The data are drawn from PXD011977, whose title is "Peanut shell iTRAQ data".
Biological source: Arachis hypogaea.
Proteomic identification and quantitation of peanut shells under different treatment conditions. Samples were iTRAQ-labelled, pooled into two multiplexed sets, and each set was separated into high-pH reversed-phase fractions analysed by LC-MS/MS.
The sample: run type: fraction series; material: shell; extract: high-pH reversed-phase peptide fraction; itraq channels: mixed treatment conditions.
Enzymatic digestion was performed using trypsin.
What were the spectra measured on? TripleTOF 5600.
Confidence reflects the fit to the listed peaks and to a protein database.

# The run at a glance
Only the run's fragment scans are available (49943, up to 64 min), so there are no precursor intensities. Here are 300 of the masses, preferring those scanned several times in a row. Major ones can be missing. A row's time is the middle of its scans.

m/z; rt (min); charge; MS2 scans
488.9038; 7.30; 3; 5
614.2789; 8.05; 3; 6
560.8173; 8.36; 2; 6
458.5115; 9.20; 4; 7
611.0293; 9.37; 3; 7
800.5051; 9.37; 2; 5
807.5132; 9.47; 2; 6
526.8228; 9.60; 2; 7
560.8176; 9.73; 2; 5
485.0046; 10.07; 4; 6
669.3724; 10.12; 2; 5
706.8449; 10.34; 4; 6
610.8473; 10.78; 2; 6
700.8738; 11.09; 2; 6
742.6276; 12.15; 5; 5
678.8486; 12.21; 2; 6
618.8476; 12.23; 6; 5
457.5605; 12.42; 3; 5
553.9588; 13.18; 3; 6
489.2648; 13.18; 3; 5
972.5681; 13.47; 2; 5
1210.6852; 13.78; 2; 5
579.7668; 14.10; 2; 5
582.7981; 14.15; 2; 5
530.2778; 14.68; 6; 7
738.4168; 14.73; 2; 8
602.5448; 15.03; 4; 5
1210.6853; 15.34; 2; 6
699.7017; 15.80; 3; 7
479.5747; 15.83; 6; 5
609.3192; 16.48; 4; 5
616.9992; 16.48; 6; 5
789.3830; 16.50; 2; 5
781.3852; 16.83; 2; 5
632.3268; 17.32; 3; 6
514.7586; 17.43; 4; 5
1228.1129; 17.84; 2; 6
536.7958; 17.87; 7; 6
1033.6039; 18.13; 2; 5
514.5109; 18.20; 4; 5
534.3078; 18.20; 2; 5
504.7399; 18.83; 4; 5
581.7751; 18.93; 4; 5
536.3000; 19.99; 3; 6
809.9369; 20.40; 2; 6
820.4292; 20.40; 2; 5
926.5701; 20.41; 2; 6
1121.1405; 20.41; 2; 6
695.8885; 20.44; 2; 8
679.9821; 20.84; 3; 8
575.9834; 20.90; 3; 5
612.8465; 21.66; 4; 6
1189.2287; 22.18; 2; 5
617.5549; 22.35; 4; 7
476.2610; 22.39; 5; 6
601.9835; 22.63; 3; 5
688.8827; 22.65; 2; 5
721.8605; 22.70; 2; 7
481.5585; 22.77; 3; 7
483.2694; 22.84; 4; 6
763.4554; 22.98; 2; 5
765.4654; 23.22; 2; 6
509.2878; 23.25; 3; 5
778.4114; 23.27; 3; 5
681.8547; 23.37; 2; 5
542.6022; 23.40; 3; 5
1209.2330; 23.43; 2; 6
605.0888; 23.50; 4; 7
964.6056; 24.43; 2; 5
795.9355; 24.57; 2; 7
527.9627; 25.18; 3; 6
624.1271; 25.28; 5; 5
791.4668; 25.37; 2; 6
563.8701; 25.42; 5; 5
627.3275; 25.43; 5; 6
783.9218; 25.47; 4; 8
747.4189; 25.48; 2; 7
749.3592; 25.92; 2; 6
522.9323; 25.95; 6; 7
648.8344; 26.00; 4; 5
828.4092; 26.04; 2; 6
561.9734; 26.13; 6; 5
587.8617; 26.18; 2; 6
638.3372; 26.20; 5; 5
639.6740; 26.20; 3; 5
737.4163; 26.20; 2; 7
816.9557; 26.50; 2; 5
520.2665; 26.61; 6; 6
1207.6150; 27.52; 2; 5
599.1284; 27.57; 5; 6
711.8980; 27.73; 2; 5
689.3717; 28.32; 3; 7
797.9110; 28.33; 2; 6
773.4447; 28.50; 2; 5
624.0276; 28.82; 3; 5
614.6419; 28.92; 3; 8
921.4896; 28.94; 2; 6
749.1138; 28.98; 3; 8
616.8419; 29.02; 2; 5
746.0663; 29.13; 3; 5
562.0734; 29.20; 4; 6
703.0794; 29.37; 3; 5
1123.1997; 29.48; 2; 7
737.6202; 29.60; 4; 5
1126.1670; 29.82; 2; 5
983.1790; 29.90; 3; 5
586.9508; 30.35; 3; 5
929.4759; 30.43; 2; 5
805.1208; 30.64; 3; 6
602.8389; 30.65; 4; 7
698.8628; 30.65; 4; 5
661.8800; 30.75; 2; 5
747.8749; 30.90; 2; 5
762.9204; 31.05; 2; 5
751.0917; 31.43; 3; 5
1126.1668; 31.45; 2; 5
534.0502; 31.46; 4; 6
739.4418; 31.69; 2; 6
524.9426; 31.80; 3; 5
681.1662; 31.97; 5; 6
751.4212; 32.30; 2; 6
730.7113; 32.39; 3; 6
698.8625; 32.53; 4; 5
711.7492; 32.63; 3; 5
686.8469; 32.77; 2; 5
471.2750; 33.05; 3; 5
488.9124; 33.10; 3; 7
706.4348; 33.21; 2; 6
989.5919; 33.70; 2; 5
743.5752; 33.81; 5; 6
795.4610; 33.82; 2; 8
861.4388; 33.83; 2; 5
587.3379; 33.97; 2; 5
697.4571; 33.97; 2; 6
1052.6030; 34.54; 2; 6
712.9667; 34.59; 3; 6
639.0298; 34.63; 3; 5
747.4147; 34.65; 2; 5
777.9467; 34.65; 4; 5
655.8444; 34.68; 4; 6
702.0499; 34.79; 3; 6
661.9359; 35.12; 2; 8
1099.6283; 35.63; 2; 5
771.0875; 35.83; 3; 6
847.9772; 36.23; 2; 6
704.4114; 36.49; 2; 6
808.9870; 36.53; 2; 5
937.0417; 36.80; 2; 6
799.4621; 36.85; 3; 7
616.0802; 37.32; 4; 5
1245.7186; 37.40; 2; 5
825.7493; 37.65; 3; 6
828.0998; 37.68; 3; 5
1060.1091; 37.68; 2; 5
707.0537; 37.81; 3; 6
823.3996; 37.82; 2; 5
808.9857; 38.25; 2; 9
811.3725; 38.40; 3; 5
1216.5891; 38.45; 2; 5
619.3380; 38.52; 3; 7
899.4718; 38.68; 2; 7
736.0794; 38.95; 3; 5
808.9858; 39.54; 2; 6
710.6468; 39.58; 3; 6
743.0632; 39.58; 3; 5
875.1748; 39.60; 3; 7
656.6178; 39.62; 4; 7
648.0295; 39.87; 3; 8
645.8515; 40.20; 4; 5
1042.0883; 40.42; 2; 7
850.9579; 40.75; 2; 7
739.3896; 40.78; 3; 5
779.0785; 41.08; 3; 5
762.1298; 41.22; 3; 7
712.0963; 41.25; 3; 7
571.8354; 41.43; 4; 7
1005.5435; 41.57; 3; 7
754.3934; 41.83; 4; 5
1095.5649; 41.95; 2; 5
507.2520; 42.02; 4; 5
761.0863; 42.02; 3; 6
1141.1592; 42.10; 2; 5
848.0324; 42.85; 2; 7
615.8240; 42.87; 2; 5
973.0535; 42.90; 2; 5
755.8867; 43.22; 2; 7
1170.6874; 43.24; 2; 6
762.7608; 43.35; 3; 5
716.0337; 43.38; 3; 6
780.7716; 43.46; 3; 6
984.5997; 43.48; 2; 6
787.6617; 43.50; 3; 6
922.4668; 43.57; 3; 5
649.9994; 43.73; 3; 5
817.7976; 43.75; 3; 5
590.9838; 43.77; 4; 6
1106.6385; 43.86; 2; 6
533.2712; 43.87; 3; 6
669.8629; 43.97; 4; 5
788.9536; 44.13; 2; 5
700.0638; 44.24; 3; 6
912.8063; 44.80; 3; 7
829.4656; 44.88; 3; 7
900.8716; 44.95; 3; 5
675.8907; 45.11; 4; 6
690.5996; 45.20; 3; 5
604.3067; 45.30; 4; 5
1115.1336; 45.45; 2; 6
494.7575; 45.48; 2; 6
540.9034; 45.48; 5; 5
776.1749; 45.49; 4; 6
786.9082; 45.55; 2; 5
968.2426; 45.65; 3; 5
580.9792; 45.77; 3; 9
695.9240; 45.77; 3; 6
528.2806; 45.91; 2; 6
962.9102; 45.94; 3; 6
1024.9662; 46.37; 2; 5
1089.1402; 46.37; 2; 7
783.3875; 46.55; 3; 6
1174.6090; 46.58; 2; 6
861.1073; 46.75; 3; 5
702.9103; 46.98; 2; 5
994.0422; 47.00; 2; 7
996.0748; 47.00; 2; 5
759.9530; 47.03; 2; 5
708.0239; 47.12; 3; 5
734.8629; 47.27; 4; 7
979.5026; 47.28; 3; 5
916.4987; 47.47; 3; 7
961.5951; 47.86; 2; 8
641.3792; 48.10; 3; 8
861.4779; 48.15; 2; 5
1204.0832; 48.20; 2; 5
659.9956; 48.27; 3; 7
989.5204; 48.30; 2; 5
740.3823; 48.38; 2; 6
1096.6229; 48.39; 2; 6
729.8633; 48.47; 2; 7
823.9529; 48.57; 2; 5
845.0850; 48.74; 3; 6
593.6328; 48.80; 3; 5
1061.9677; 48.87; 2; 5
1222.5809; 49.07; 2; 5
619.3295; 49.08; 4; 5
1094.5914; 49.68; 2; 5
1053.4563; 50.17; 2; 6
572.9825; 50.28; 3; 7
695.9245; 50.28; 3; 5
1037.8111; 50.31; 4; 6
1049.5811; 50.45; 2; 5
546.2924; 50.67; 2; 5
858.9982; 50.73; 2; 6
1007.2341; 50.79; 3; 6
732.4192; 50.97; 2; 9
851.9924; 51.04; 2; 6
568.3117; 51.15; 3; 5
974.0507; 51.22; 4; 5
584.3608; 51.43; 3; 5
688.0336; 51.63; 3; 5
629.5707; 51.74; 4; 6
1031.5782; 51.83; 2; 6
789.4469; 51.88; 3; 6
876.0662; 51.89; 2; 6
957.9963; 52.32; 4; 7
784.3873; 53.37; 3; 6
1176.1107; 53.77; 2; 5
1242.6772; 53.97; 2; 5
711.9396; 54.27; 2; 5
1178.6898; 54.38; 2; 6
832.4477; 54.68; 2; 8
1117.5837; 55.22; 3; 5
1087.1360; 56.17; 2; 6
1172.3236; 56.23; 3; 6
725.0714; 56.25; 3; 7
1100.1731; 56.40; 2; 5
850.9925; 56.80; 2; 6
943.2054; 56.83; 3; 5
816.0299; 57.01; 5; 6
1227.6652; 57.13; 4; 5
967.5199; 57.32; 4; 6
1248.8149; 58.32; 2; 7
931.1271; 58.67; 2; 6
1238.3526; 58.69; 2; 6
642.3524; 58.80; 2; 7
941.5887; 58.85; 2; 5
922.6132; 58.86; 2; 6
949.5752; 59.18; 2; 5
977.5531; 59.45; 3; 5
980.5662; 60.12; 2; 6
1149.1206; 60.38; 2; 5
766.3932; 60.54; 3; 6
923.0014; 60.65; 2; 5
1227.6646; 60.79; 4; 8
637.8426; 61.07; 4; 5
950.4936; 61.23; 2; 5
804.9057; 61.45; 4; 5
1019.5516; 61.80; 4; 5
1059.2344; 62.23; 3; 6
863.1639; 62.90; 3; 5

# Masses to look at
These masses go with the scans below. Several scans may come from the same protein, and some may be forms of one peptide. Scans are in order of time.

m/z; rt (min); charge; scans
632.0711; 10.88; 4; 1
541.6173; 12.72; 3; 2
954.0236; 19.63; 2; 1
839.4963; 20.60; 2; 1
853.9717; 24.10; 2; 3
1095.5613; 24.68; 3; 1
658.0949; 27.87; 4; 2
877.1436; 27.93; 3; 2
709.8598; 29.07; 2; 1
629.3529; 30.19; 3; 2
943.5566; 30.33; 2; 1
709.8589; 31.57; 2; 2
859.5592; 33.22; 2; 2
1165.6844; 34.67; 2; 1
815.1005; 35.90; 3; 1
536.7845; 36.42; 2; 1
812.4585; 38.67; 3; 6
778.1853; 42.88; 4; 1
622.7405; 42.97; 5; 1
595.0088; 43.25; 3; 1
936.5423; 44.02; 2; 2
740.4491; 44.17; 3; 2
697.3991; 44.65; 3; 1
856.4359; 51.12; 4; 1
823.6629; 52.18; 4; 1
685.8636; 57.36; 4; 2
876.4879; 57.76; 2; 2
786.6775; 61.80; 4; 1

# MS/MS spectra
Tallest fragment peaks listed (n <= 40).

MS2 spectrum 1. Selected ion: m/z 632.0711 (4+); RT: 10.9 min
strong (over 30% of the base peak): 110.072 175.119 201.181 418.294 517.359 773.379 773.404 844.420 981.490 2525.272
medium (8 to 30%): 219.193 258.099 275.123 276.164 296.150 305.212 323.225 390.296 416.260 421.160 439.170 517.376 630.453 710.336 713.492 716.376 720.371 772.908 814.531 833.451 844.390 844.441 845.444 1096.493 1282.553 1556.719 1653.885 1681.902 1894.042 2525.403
Proposed sequence: [iTRAQ8plex]-LVLTTHHHWDHAGGNEQIR
Conf.: very high, 99%
From: hydroxyacylglutathione hydrolase (Ahy_A10g048859, A0A445B630)
Labelled peaks:
mz,ion
175.12,y1+
416.26,y3+
716.38,y6+
773.38,y7+
844.42,y8+
981.49,y9+
1096.49,y10+
710.34,y12++
1556.72,y13+
418.29,b1+
517.36,b2+
630.45,b3+
772.91,b10++
1681.90,b11+
713.49,b4-H2O+
814.53,b5-H2O+
390.30,a1+
1653.89,a11+
275.12,internal HH
439.17,internal HWD
110.07,imm. H
305.21,cleaved tag

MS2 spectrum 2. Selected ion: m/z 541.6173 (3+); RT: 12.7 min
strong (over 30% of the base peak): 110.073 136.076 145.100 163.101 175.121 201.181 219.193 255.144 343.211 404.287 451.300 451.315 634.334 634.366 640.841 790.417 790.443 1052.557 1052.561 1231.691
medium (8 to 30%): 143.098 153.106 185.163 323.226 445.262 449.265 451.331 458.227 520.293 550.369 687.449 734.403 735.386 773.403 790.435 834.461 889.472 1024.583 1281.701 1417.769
Proposed sequence: [iTRAQ8plex]-VRDDVYIDAPR
Conf.: very high, 99%
From: Uncharacterized protein (Ahy_A09g041784, A0A445BDR8)
Labelled peaks:
mz,ion
175.12,y1+
343.21,y3+
458.23,y4+
404.29,b1+
790.44,b4+
445.26,b5++
1052.56,b6+
640.84,b8++
255.14,y2-NH3+
773.40,b4-NH3+
136.08,imm. Y

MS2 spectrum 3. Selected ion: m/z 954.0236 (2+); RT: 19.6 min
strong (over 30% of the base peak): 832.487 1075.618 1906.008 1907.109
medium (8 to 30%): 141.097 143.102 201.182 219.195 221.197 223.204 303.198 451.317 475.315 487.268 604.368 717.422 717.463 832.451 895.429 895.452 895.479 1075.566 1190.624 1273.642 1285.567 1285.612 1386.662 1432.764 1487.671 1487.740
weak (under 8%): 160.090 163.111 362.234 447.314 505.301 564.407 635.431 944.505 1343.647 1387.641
Proposed sequence: [iTRAQ8plex]-GLEIDPNNDALK[iTRAQ8plex]
Conf.: very high, 99%
From: STI1 domain-containing protein (Ahy_B01g053858, A0A445ASP6)
Labelled peaks:
mz,ion
451.32,y1+
564.41,y2+
635.43,y3+
1075.62,y7+
1190.62,y8+
1432.76,y10+
362.23,b1+
475.32,b2+
604.37,b3+
832.49,b5+

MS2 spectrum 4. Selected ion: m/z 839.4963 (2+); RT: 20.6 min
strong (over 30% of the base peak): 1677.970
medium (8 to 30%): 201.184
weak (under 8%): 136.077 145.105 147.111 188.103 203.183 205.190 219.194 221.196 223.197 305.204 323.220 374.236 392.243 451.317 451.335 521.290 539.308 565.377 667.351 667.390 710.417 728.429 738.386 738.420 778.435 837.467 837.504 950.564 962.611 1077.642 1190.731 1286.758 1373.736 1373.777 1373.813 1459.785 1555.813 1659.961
Proposed sequence: [iTRAQ8plex]-SFGAAVIYNK[iTRAQ8plex]
Conf.: very high, 99%
From: Aquaporin (Ahy_A03g016878, A0A445E4L0)
Labelled peaks:
mz,ion
451.32,y1+
728.43,y3+
1286.76,y9+
392.24,b1+
539.31,b2+
738.42,b5+
837.47,b6+
950.56,b7+
710.42,y3-H2O+
1677.97,prec+
136.08,imm. Y

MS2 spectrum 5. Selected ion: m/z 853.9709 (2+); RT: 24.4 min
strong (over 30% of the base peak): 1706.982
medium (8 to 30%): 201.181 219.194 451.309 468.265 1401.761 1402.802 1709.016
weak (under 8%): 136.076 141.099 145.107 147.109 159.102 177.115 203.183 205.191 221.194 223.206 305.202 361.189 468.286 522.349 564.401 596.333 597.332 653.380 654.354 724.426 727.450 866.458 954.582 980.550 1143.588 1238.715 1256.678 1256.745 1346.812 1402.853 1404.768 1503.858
Proposed sequence: unidentified

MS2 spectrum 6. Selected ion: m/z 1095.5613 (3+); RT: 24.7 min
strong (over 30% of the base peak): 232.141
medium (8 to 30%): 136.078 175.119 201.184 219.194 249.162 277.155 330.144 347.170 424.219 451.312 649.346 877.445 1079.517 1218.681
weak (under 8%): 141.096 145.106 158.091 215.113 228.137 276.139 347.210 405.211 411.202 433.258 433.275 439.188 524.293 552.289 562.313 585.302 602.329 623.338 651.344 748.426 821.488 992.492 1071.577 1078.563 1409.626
Proposed sequence: [iTRAQ8plex]-QESVEDSNDTQNSQTVFSYEQLK[iTRAQ8plex]
Conf.: very high, 99%
From: HP domain-containing protein (Ahy_A06g026783, A0A445CLM5)
Labelled peaks:
mz,ion
451.31,y1+
821.49,y4+
1218.68,y7+
433.28,b1+
562.31,b2+
649.35,b3+
748.43,b4+
877.45,b5+
992.49,b6+
1079.52,b7+
1409.63,b10+
136.08,imm. Y

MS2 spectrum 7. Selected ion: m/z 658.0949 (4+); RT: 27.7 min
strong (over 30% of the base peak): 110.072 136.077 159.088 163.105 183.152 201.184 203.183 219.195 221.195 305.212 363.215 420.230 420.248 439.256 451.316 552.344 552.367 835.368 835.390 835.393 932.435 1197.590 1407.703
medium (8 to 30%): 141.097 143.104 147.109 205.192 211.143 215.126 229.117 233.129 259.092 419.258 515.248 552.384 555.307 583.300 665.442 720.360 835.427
Proposed sequence: [iTRAQ8plex]-DYHDPPPAPLIDAEELTK[iTRAQ8plex]
Conf.: very high, 99%
From: Beta-galactosidase (Ahy_A09g041488, A0A445BCW3)
Labelled peaks:
mz,ion
451.32,y1+
552.37,y2+
665.44,y3+
555.31,y7++
420.25,b1+
583.30,b2+
720.36,b3+
835.39,b4+
932.44,b5+
515.25,b6++
1197.59,b8+
1407.70,b10+
439.26,internal PLID
110.07,imm. H
136.08,imm. Y
305.21,cleaved tag

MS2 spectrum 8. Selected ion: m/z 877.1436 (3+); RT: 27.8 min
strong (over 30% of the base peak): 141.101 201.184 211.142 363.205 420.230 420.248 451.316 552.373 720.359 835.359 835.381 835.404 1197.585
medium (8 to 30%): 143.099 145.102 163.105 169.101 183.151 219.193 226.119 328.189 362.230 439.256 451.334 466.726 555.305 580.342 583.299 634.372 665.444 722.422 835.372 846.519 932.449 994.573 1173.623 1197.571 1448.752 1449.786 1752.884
Same neutral mass as scan 7, at another charge and at about the same time. Shared peaks include that scan's b3+, b4+, b5+, b8+, y1+, y2+, y3+ and y7++.
Proposed sequence: [iTRAQ8plex]-DYHDPPPAPLIDAEELTK[iTRAQ8plex]
Conf.: very high, 99%
From: Beta-galactosidase (Ahy_A09g041488, A0A445BCW3)
Labelled peaks:
mz,ion
451.32,y1+
552.37,y2+
665.44,y3+
994.57,y6+
555.31,y7++
420.25,b1+
583.30,b2+
720.36,b3+
835.38,b4+
932.45,b5+
466.73,b5++
1197.59,b8+
363.21,internal PPPA
439.26,internal PLID

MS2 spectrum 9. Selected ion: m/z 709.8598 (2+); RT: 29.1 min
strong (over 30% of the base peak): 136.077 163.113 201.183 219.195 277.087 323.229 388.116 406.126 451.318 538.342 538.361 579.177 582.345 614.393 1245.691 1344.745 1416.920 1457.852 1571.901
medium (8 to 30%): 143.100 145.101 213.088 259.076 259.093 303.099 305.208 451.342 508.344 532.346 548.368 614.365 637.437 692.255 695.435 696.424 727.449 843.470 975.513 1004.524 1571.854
Proposed sequence: [Acetyl]-MEM[Oxidation]ELIYK[iTRAQ8plex]
Conf.: very high, 98%
From: BAHD acyltransferase (Ahy_B03g061847, A0A444ZS56)
Labelled peaks:
mz,ion
451.32,y1+
614.39,y2+
1245.69,y7+
303.10,b2+
579.18,b4+
692.26,b5+
388.12,internal EM[Oxidation]E-H2O
406.13,internal EM[Oxidation]E
136.08,imm. Y

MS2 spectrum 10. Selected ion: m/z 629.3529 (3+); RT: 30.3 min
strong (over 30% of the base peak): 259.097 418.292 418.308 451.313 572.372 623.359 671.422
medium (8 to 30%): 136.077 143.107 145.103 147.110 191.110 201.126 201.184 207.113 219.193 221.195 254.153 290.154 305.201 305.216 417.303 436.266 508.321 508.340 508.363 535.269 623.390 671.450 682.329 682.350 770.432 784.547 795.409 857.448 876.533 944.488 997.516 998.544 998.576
Proposed sequence: [iTRAQ8plex]-IPGVISASSFDGK[iTRAQ8plex]
Conf.: very high, 99%
From: Sec16 Sec23-binding domain-containing protein (Ahy_A03g016018, A0A445E1Z9)
Labelled peaks:
mz,ion
451.31,y1+
508.34,y2+
623.36,y3+
770.43,y4+
857.45,y5+
944.49,y6+
418.29,b1+
572.37,b3+
671.45,b4+
997.52,y7-H2O+

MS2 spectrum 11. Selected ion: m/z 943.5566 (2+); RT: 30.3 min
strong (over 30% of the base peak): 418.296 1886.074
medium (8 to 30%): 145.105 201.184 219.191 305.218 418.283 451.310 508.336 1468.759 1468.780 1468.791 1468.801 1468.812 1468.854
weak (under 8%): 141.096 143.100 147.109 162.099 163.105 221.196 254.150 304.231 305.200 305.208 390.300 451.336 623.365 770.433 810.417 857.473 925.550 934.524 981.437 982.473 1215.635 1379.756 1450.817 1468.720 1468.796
Same neutral mass as scan 10, in a different charge state and at about the same time. The peaks in common include that scan's b1+, y1+, y2+, y3+ and y4+.
Proposed sequence: [iTRAQ8plex]-IPGVISASSFDGK[iTRAQ8plex]
Conf.: very high, 99%
From: Sec16 Sec23-binding domain-containing protein (Ahy_A03g016018, A0A445E1Z9)
Labelled peaks:
mz,ion
451.31,y1+
508.34,y2+
623.37,y3+
770.43,y4+
857.47,y5+
1215.64,y9+
1468.80,y12+
418.30,b1+
390.30,a1+
934.52,prec-H2O++
1886.07,prec+
254.15,internal PGV

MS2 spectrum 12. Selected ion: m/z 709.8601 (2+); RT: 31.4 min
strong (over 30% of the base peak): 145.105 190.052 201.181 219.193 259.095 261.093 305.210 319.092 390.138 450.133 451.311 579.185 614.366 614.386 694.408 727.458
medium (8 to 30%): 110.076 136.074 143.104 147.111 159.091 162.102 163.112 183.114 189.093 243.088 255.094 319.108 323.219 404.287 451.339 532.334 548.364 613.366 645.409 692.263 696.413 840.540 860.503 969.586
Same precursor as scan 9, but 2 min later. A modification may sit on another residue here, which would move the fragments between the two sites. Shared peaks include that scan's b4+, b5+, y1+ and y2+.
Proposed sequence: [Acetyl]-M[Oxidation]EMELIYK[iTRAQ8plex]
Conf.: very high, 99%
From: BAHD acyltransferase (Ahy_B03g061847, A0A444ZS56)
Labelled peaks:
mz,ion
451.31,y1+
614.39,y2+
727.46,y3+
840.54,y4+
969.59,y5+
190.05,b1+
319.09,b2+
450.13,b3+
579.19,b4+
692.26,b5+
255.09,b2-CH4SO+
136.07,imm. Y
305.21,cleaved tag

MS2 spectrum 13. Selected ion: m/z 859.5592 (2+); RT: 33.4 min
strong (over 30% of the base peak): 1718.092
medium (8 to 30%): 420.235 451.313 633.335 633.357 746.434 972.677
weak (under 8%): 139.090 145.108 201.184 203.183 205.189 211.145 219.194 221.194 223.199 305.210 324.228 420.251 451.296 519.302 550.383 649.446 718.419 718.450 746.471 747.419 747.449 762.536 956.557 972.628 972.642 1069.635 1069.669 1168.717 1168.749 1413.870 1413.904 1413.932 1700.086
Proposed sequence: [iTRAQ8plex]-DVNIPLIVVK[iTRAQ8plex]
Conf.: very high, 99%
From: arginine--tRNA ligase (Ahy_B07g087421, A0A444YC37)
Labelled peaks:
mz,ion
451.31,y1+
550.38,y2+
649.45,y3+
762.54,y4+
972.68,y6+
420.24,b1+
519.30,b2+
633.36,b3+
746.43,b4+
956.56,b6+
1069.67,b7+
1168.72,b8+
1718.09,prec+
324.23,internal IPL
305.21,cleaved tag

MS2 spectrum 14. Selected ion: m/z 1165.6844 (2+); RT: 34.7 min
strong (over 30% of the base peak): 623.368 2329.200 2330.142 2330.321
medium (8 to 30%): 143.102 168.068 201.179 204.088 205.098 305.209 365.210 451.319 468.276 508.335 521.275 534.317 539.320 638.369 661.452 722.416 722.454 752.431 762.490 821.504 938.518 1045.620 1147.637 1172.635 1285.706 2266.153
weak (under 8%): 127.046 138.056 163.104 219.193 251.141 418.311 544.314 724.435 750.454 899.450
Proposed sequence: [iTRAQ8plex]-YAVNSVSFIPADTPLK[iTRAQ8plex]
Conf.: very high, 99%
From: L-ascorbate oxidase (Ahy_B08g093787, A0A444Y784)
Labelled peaks:
mz,ion
451.32,y1+
661.45,y3+
762.49,y4+
1045.62,y7+
468.28,b1+
539.32,b2+
638.37,b3+
752.43,b4+
938.52,b6+
1172.64,b8+
1285.71,b9+
2330.32,prec+

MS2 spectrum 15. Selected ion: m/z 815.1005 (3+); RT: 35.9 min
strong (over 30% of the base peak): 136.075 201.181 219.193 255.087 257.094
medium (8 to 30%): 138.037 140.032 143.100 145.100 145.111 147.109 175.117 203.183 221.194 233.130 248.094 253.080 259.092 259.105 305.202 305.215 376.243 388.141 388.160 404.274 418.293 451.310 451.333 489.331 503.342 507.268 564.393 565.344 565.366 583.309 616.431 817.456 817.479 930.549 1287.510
Proposed sequence: [iTRAQ8plex]-ALVDGGITEDVM[Oxidation]DELNK[iTRAQ8plex]
Conf.: high, 90%
From: beta-ketoacyl-[acyl-carrier-protein] synthase I (Ahy_A01g001737, A0A445EPL9)
Labelled peaks:
mz,ion
451.31,y1+
565.37,y2+
376.24,b1+
489.33,b2+
817.48,b6+
930.55,b7+

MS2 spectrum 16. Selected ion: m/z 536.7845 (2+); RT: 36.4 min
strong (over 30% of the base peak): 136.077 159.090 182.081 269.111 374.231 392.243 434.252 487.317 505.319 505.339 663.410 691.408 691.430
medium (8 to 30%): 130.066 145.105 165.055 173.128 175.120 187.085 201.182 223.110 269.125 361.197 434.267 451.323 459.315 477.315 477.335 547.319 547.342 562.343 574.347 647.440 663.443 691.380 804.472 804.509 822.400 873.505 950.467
Proposed sequence: [iTRAQ8plex]-EIIGSSY
Conf.: very low, 15%
Not ruled out: [iTRAQ8plex]-ELLGSSY [very low, 15%]; [iTRAQ8plex]-ELIGSSY [very low, 15%]
I/L variants: identical fragment masses.
From: Anaphase-promoting complex subunit 4 WD40 domain-containing protein (Ahy_B04g072842, A0A444ZNW9), if the peptide is right
Labelled peaks for the leading candidate:
mz,ion
182.08,y1+
269.11,y2+
434.25,b1+
547.34,b2+
804.47,b5+
873.51,b6-H2O+
136.08,imm. Y

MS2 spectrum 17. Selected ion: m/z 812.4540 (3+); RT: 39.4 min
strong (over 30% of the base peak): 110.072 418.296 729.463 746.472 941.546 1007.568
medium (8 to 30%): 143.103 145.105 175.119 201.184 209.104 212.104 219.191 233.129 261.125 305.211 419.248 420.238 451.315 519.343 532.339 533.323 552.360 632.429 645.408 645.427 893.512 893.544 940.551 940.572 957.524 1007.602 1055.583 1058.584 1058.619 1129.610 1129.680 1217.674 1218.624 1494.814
Proposed sequence: [iTRAQ8plex]-ITLNFNPNPYFEETK[iTRAQ8plex]
Conf.: very high, 99%
From: Uncharacterized protein (Ahy_A01g000080, A0A445EJD7)
Labelled peaks:
mz,ion
451.32,y1+
552.36,y2+
957.52,y5+
418.30,b1+
519.34,b2+
632.43,b3+
746.47,b4+
893.54,b5+
1007.57,b6+
305.21,cleaved tag

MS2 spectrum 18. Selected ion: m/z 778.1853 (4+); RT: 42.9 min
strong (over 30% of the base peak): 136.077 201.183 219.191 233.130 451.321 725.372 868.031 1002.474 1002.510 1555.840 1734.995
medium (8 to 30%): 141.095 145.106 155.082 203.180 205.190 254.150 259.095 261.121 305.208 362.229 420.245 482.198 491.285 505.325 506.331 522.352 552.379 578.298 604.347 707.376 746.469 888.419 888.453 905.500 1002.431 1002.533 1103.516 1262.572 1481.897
Proposed sequence: [iTRAQ8plex]-GESFYNPYIPGVLEELNK[iTRAQ8plex]K[iTRAQ8plex]
Conf.: very high, 99%
From: arginine--tRNA ligase (Ahy_B07g087421, A0A444YC37)
Labelled peaks:
mz,ion
451.32,y1+
1481.90,y7+
868.03,y10++
362.23,b1+
491.29,b2+
578.30,b3+
725.37,b4+
888.45,b5+
1002.47,b6+
1262.57,b8+
707.38,b4-H2O+
254.15,internal PGV
136.08,imm. Y
305.21,cleaved tag

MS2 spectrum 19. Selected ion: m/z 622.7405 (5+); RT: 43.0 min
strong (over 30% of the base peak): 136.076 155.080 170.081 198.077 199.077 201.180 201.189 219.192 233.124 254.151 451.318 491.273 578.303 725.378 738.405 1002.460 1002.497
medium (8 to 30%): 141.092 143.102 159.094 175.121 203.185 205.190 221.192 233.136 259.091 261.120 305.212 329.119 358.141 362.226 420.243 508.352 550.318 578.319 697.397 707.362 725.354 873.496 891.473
Same neutral mass as scan 18, in a different charge state and at about the same time. Recurring here: that scan's b2+, b3+, b4+, b6+ and y1+.
Proposed sequence: [iTRAQ8plex]-GESFYNPYIPGVLEELNK[iTRAQ8plex]K[iTRAQ8plex]
Conf.: high, 90%
From: arginine--tRNA ligase (Ahy_B07g087421, A0A444YC37)
Labelled peaks:
mz,ion
451.32,y1+
491.27,b2+
578.30,b3+
725.38,b4+
1002.50,b6+
707.36,b4-H2O+
550.32,a3+
254.15,internal PGV
136.08,imm. Y
305.21,cleaved tag

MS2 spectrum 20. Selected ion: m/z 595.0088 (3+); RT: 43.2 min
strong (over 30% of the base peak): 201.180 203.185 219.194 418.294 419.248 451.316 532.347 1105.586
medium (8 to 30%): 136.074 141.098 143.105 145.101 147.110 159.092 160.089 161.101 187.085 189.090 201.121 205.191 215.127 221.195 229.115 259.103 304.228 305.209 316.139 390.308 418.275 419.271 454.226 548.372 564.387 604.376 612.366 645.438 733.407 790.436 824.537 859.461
Proposed sequence: unassigned

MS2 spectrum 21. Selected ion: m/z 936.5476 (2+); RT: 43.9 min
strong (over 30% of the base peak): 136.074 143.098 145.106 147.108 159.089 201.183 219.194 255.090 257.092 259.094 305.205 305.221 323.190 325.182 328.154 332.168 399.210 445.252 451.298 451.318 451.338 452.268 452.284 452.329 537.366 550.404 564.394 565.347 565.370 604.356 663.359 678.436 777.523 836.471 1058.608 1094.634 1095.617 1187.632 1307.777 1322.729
Proposed sequence: [iTRAQ8plex]-FILVTTDLDVK[iTRAQ8plex]
Conf.: very high, 99%
From: Trafficking protein particle complex subunit 2-like protein (Ahy_A04g017890, A0A445DCC9)
Labelled peaks:
mz,ion
451.32,y1+
1095.62,y7+
1307.78,y9+
452.28,b1+
565.37,b2+
678.44,b3+
777.52,b4+
1094.63,b7+
1322.73,b9+
537.37,a2+

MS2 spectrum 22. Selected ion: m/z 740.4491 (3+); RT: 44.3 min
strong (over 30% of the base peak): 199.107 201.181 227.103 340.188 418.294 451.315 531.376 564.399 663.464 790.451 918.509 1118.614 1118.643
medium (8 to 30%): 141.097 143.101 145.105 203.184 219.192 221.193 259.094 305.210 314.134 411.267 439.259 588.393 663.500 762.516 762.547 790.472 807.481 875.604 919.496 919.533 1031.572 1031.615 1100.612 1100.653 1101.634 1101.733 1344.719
Proposed sequence: [iTRAQ8plex]-LLGSDQLSPELVVLK[iTRAQ8plex]
Conf.: very high, 99%
From: Sec16 Sec23-binding domain-containing protein (Ahy_A03g016018, A0A445E1Z9)
Labelled peaks:
mz,ion
451.32,y1+
564.40,y2+
663.46,y3+
762.55,y4+
875.60,y5+
1101.73,y7+
418.29,b1+
531.38,b2+
588.39,b3+
790.45,b5+
918.51,b6+
1031.62,b7+
1118.64,b8+
1344.72,b10+
807.48,y12-H2O++
1100.61,b8-H2O+
314.13,internal SPE
305.21,cleaved tag

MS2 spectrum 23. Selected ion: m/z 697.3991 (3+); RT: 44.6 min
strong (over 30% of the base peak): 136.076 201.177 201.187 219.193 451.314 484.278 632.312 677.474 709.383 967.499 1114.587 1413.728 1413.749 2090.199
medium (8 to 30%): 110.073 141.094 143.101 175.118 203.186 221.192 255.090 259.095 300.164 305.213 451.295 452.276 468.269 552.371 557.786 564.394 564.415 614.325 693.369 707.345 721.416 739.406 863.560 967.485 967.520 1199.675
Proposed sequence: [iTRAQ8plex]-YRDLDFIGEILK[iTRAQ8plex]
Conf.: very high, 99%
From: BAHD acyltransferase (Ahy_B03g061847, A0A444ZS56)
Labelled peaks:
mz,ion
451.31,y1+
564.39,y2+
677.47,y3+
863.56,y5+
468.27,b1+
739.41,b3+
967.52,b5+
1114.59,b6+
557.79,b6++
614.33,b7++
1413.73,b9+
2090.20,prec+
136.08,imm. Y
305.21,cleaved tag

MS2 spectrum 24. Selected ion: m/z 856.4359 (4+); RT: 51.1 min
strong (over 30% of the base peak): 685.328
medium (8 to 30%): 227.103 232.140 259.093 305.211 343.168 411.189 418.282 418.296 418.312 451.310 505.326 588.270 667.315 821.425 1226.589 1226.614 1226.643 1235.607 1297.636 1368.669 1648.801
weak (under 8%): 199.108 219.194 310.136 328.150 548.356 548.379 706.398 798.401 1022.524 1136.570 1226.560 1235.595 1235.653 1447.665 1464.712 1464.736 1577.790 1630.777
Proposed sequence: [iTRAQ8plex]-TGAIDVC[Carbamidomethyl]DQAEIAIHTM[Oxidation]TFDYDALK[iTRAQ8plex]
Conf.: low, 60%
Not ruled out: [iTRAQ8plex]-ISSNNSNNVGDGLAFFIAAPETTIPPGSNGR selected as M+1 [very low, 5%]
The fragments do not clearly separate these candidates.
From: Putative plant transposon protein domain-containing protein (Ahy_A09g043781, A0A445BJ67), if the peptide is right
Labelled peaks for the leading candidate:
mz,ion
451.31,y1+
1136.57,b8+
1464.71,b11+
1577.79,b12+
1648.80,b13+
1447.67,b11-NH3+
1630.78,b13-H2O+

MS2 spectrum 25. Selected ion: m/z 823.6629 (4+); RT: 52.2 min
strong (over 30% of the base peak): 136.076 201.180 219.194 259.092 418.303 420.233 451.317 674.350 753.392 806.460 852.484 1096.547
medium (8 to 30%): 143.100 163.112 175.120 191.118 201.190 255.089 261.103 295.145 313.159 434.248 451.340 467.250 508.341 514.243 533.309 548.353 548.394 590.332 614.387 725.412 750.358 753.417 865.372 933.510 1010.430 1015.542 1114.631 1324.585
Proposed sequence: [iTRAQ8plex]-LQESGGGYLLVPSQYAGPSFADLDESMR
Conf.: high, 90%
From: Mitochondrial glycoprotein (Ahy_A07g031283, A0A445C3F6)
Labelled peaks:
mz,ion
175.12,y1+
750.36,y6+
865.37,y7+
1324.59,y12+
418.30,b1+
933.51,b7+
1096.55,b8+
136.08,imm. Y

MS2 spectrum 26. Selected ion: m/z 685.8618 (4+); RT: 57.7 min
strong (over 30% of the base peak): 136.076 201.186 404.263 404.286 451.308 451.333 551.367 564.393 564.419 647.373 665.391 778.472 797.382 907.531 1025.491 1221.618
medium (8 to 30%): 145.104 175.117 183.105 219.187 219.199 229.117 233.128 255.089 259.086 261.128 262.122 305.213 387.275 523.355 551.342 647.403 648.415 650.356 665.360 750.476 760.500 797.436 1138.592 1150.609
Proposed sequence: no confident match

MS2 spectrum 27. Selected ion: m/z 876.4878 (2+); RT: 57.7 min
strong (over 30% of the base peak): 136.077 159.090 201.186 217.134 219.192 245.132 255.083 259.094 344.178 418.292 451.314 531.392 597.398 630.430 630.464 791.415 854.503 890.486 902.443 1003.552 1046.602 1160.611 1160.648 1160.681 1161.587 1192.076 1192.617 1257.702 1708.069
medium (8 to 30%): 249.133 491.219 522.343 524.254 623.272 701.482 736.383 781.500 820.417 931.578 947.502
Proposed sequence: not identified

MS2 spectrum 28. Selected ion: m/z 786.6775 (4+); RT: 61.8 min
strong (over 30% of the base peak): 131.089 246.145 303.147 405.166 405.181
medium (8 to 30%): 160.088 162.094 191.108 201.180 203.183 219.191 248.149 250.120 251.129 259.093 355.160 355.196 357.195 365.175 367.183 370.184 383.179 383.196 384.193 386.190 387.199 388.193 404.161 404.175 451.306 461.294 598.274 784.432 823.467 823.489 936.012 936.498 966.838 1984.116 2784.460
Proposed sequence: [iTRAQ8plex]-VGYPTLTAFTEFLSQFDVPSSTK[iTRAQ8plex]
Conf.: low, 60%
Not ruled out: [iTRAQ8plex]-QTLM[Oxidation]ELTLNEQLRERQEMEK[iTRAQ8plex] [very low, 5%]
The fragments do not clearly separate these candidates.
From: Ubiquitin carboxyl-terminal hydrolase (Ahy_A03g016051, A0A445E245), if the peptide is right
Labelled peaks for the leading candidate:
mz,ion
823.49,y5+
461.29,b2+
936.50,y14-H2O++

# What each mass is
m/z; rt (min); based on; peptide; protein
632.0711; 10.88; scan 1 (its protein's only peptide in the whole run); [iTRAQ8plex]-LVLTTHHHWDHAGGNEQIR; hydroxyacylglutathione hydrolase (A0A445B630) (rests on one peptide)
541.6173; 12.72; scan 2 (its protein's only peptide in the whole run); [iTRAQ8plex]-VRDDVYIDAPR; Uncharacterized protein (A0A445BDR8) (rests on one peptide)
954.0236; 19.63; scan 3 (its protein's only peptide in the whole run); [iTRAQ8plex]-GLEIDPNNDALK[iTRAQ8plex]; STI1 domain-containing protein (A0A445ASP6) (rests on one peptide)
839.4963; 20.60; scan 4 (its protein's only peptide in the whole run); [iTRAQ8plex]-SFGAAVIYNK[iTRAQ8plex]; Aquaporin (A0A445E4L0) (rests on one peptide)
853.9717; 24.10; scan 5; unknown; -
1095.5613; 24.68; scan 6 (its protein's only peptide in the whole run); [iTRAQ8plex]-QESVEDSNDTQNSQTVFSYEQLK[iTRAQ8plex]; HP domain-containing protein (A0A445CLM5) (rests on one peptide)
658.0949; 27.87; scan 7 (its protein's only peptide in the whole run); [iTRAQ8plex]-DYHDPPPAPLIDAEELTK[iTRAQ8plex]; Beta-galactosidase (A0A445BCW3) (rests on one peptide)
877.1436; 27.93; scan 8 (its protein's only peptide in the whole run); [iTRAQ8plex]-DYHDPPPAPLIDAEELTK[iTRAQ8plex]; Beta-galactosidase (A0A445BCW3) (rests on one peptide)
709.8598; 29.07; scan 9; [Acetyl]-MEM[Oxidation]ELIYK[iTRAQ8plex]; BAHD acyltransferase (A0A444ZS56)
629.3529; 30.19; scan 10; [iTRAQ8plex]-IPGVISASSFDGK[iTRAQ8plex]; Sec16 Sec23-binding domain-containing protein (A0A445E1Z9)
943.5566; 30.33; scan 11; [iTRAQ8plex]-IPGVISASSFDGK[iTRAQ8plex]; Sec16 Sec23-binding domain-containing protein (A0A445E1Z9)
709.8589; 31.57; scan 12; [Acetyl]-M[Oxidation]EMELIYK[iTRAQ8plex]; BAHD acyltransferase (A0A444ZS56)
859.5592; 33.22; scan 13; [iTRAQ8plex]-DVNIPLIVVK[iTRAQ8plex]; arginine--tRNA ligase (A0A444YC37)
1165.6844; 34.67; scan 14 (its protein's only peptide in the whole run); [iTRAQ8plex]-YAVNSVSFIPADTPLK[iTRAQ8plex]; L-ascorbate oxidase (A0A444Y784) (rests on one peptide)
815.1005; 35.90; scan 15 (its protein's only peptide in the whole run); [iTRAQ8plex]-ALVDGGITEDVM[Oxidation]DELNK[iTRAQ8plex]; beta-ketoacyl-[acyl-carrier-protein] synthase I (A0A445EPL9) (rests on one peptide)
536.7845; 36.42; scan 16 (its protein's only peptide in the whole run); [iTRAQ8plex]-EIIGSSY (only a guess); Anaphase-promoting complex subunit 4 WD40 domain-containing protein (A0A444ZNW9), if the peptide is right (rests on one peptide)
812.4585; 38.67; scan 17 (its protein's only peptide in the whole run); [iTRAQ8plex]-ITLNFNPNPYFEETK[iTRAQ8plex]; Uncharacterized protein (A0A445EJD7) (rests on one peptide)
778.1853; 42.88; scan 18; [iTRAQ8plex]-GESFYNPYIPGVLEELNK[iTRAQ8plex]K[iTRAQ8plex]; arginine--tRNA ligase (A0A444YC37)
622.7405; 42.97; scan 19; [iTRAQ8plex]-GESFYNPYIPGVLEELNK[iTRAQ8plex]K[iTRAQ8plex]; arginine--tRNA ligase (A0A444YC37)
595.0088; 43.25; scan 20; unknown; -
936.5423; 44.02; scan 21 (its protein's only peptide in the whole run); [iTRAQ8plex]-FILVTTDLDVK[iTRAQ8plex]; Trafficking protein particle complex subunit 2-like protein (A0A445DCC9) (rests on one peptide)
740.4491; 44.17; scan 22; [iTRAQ8plex]-LLGSDQLSPELVVLK[iTRAQ8plex]; Sec16 Sec23-binding domain-containing protein (A0A445E1Z9)
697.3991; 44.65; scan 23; [iTRAQ8plex]-YRDLDFIGEILK[iTRAQ8plex]; BAHD acyltransferase (A0A444ZS56)
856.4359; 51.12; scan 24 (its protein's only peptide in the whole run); [iTRAQ8plex]-TGAIDVC[Carbamidomethyl]DQAEIAIHTM[Oxidation]TFDYDALK[iTRAQ8plex] (uncertain); Putative plant transposon protein domain-containing protein (A0A445BJ67), if the peptide is right (rests on one peptide)
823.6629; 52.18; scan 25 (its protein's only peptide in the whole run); [iTRAQ8plex]-LQESGGGYLLVPSQYAGPSFADLDESMR; Mitochondrial glycoprotein (A0A445C3F6) (rests on one peptide)
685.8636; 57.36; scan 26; unknown; -
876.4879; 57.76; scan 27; unknown; -
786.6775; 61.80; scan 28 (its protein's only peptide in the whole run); [iTRAQ8plex]-VGYPTLTAFTEFLSQFDVPSSTK[iTRAQ8plex] (uncertain); Ubiquitin carboxyl-terminal hydrolase (A0A445E245), if the peptide is right (rests on one peptide)

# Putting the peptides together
- Scans 9, 12 and 23: 2 peptides of BAHD acyltransferase (Ahy_B03g061847, A0A444ZS56). These scans cover residues 1-8 and 329-340 of its 441 residues.
- Scans 10, 11 and 22: 2 peptides of Sec16 Sec23-binding domain-containing protein (Ahy_A03g016018, A0A445E1Z9). These scans cover residues 318-330 and 761-775 of its 1117 residues.
- Scans 13, 18 and 19: 2 peptides of arginine--tRNA ligase (Ahy_B07g087421, A0A444YC37). These scans cover residues 329-347 and 363-372 of its 648 residues.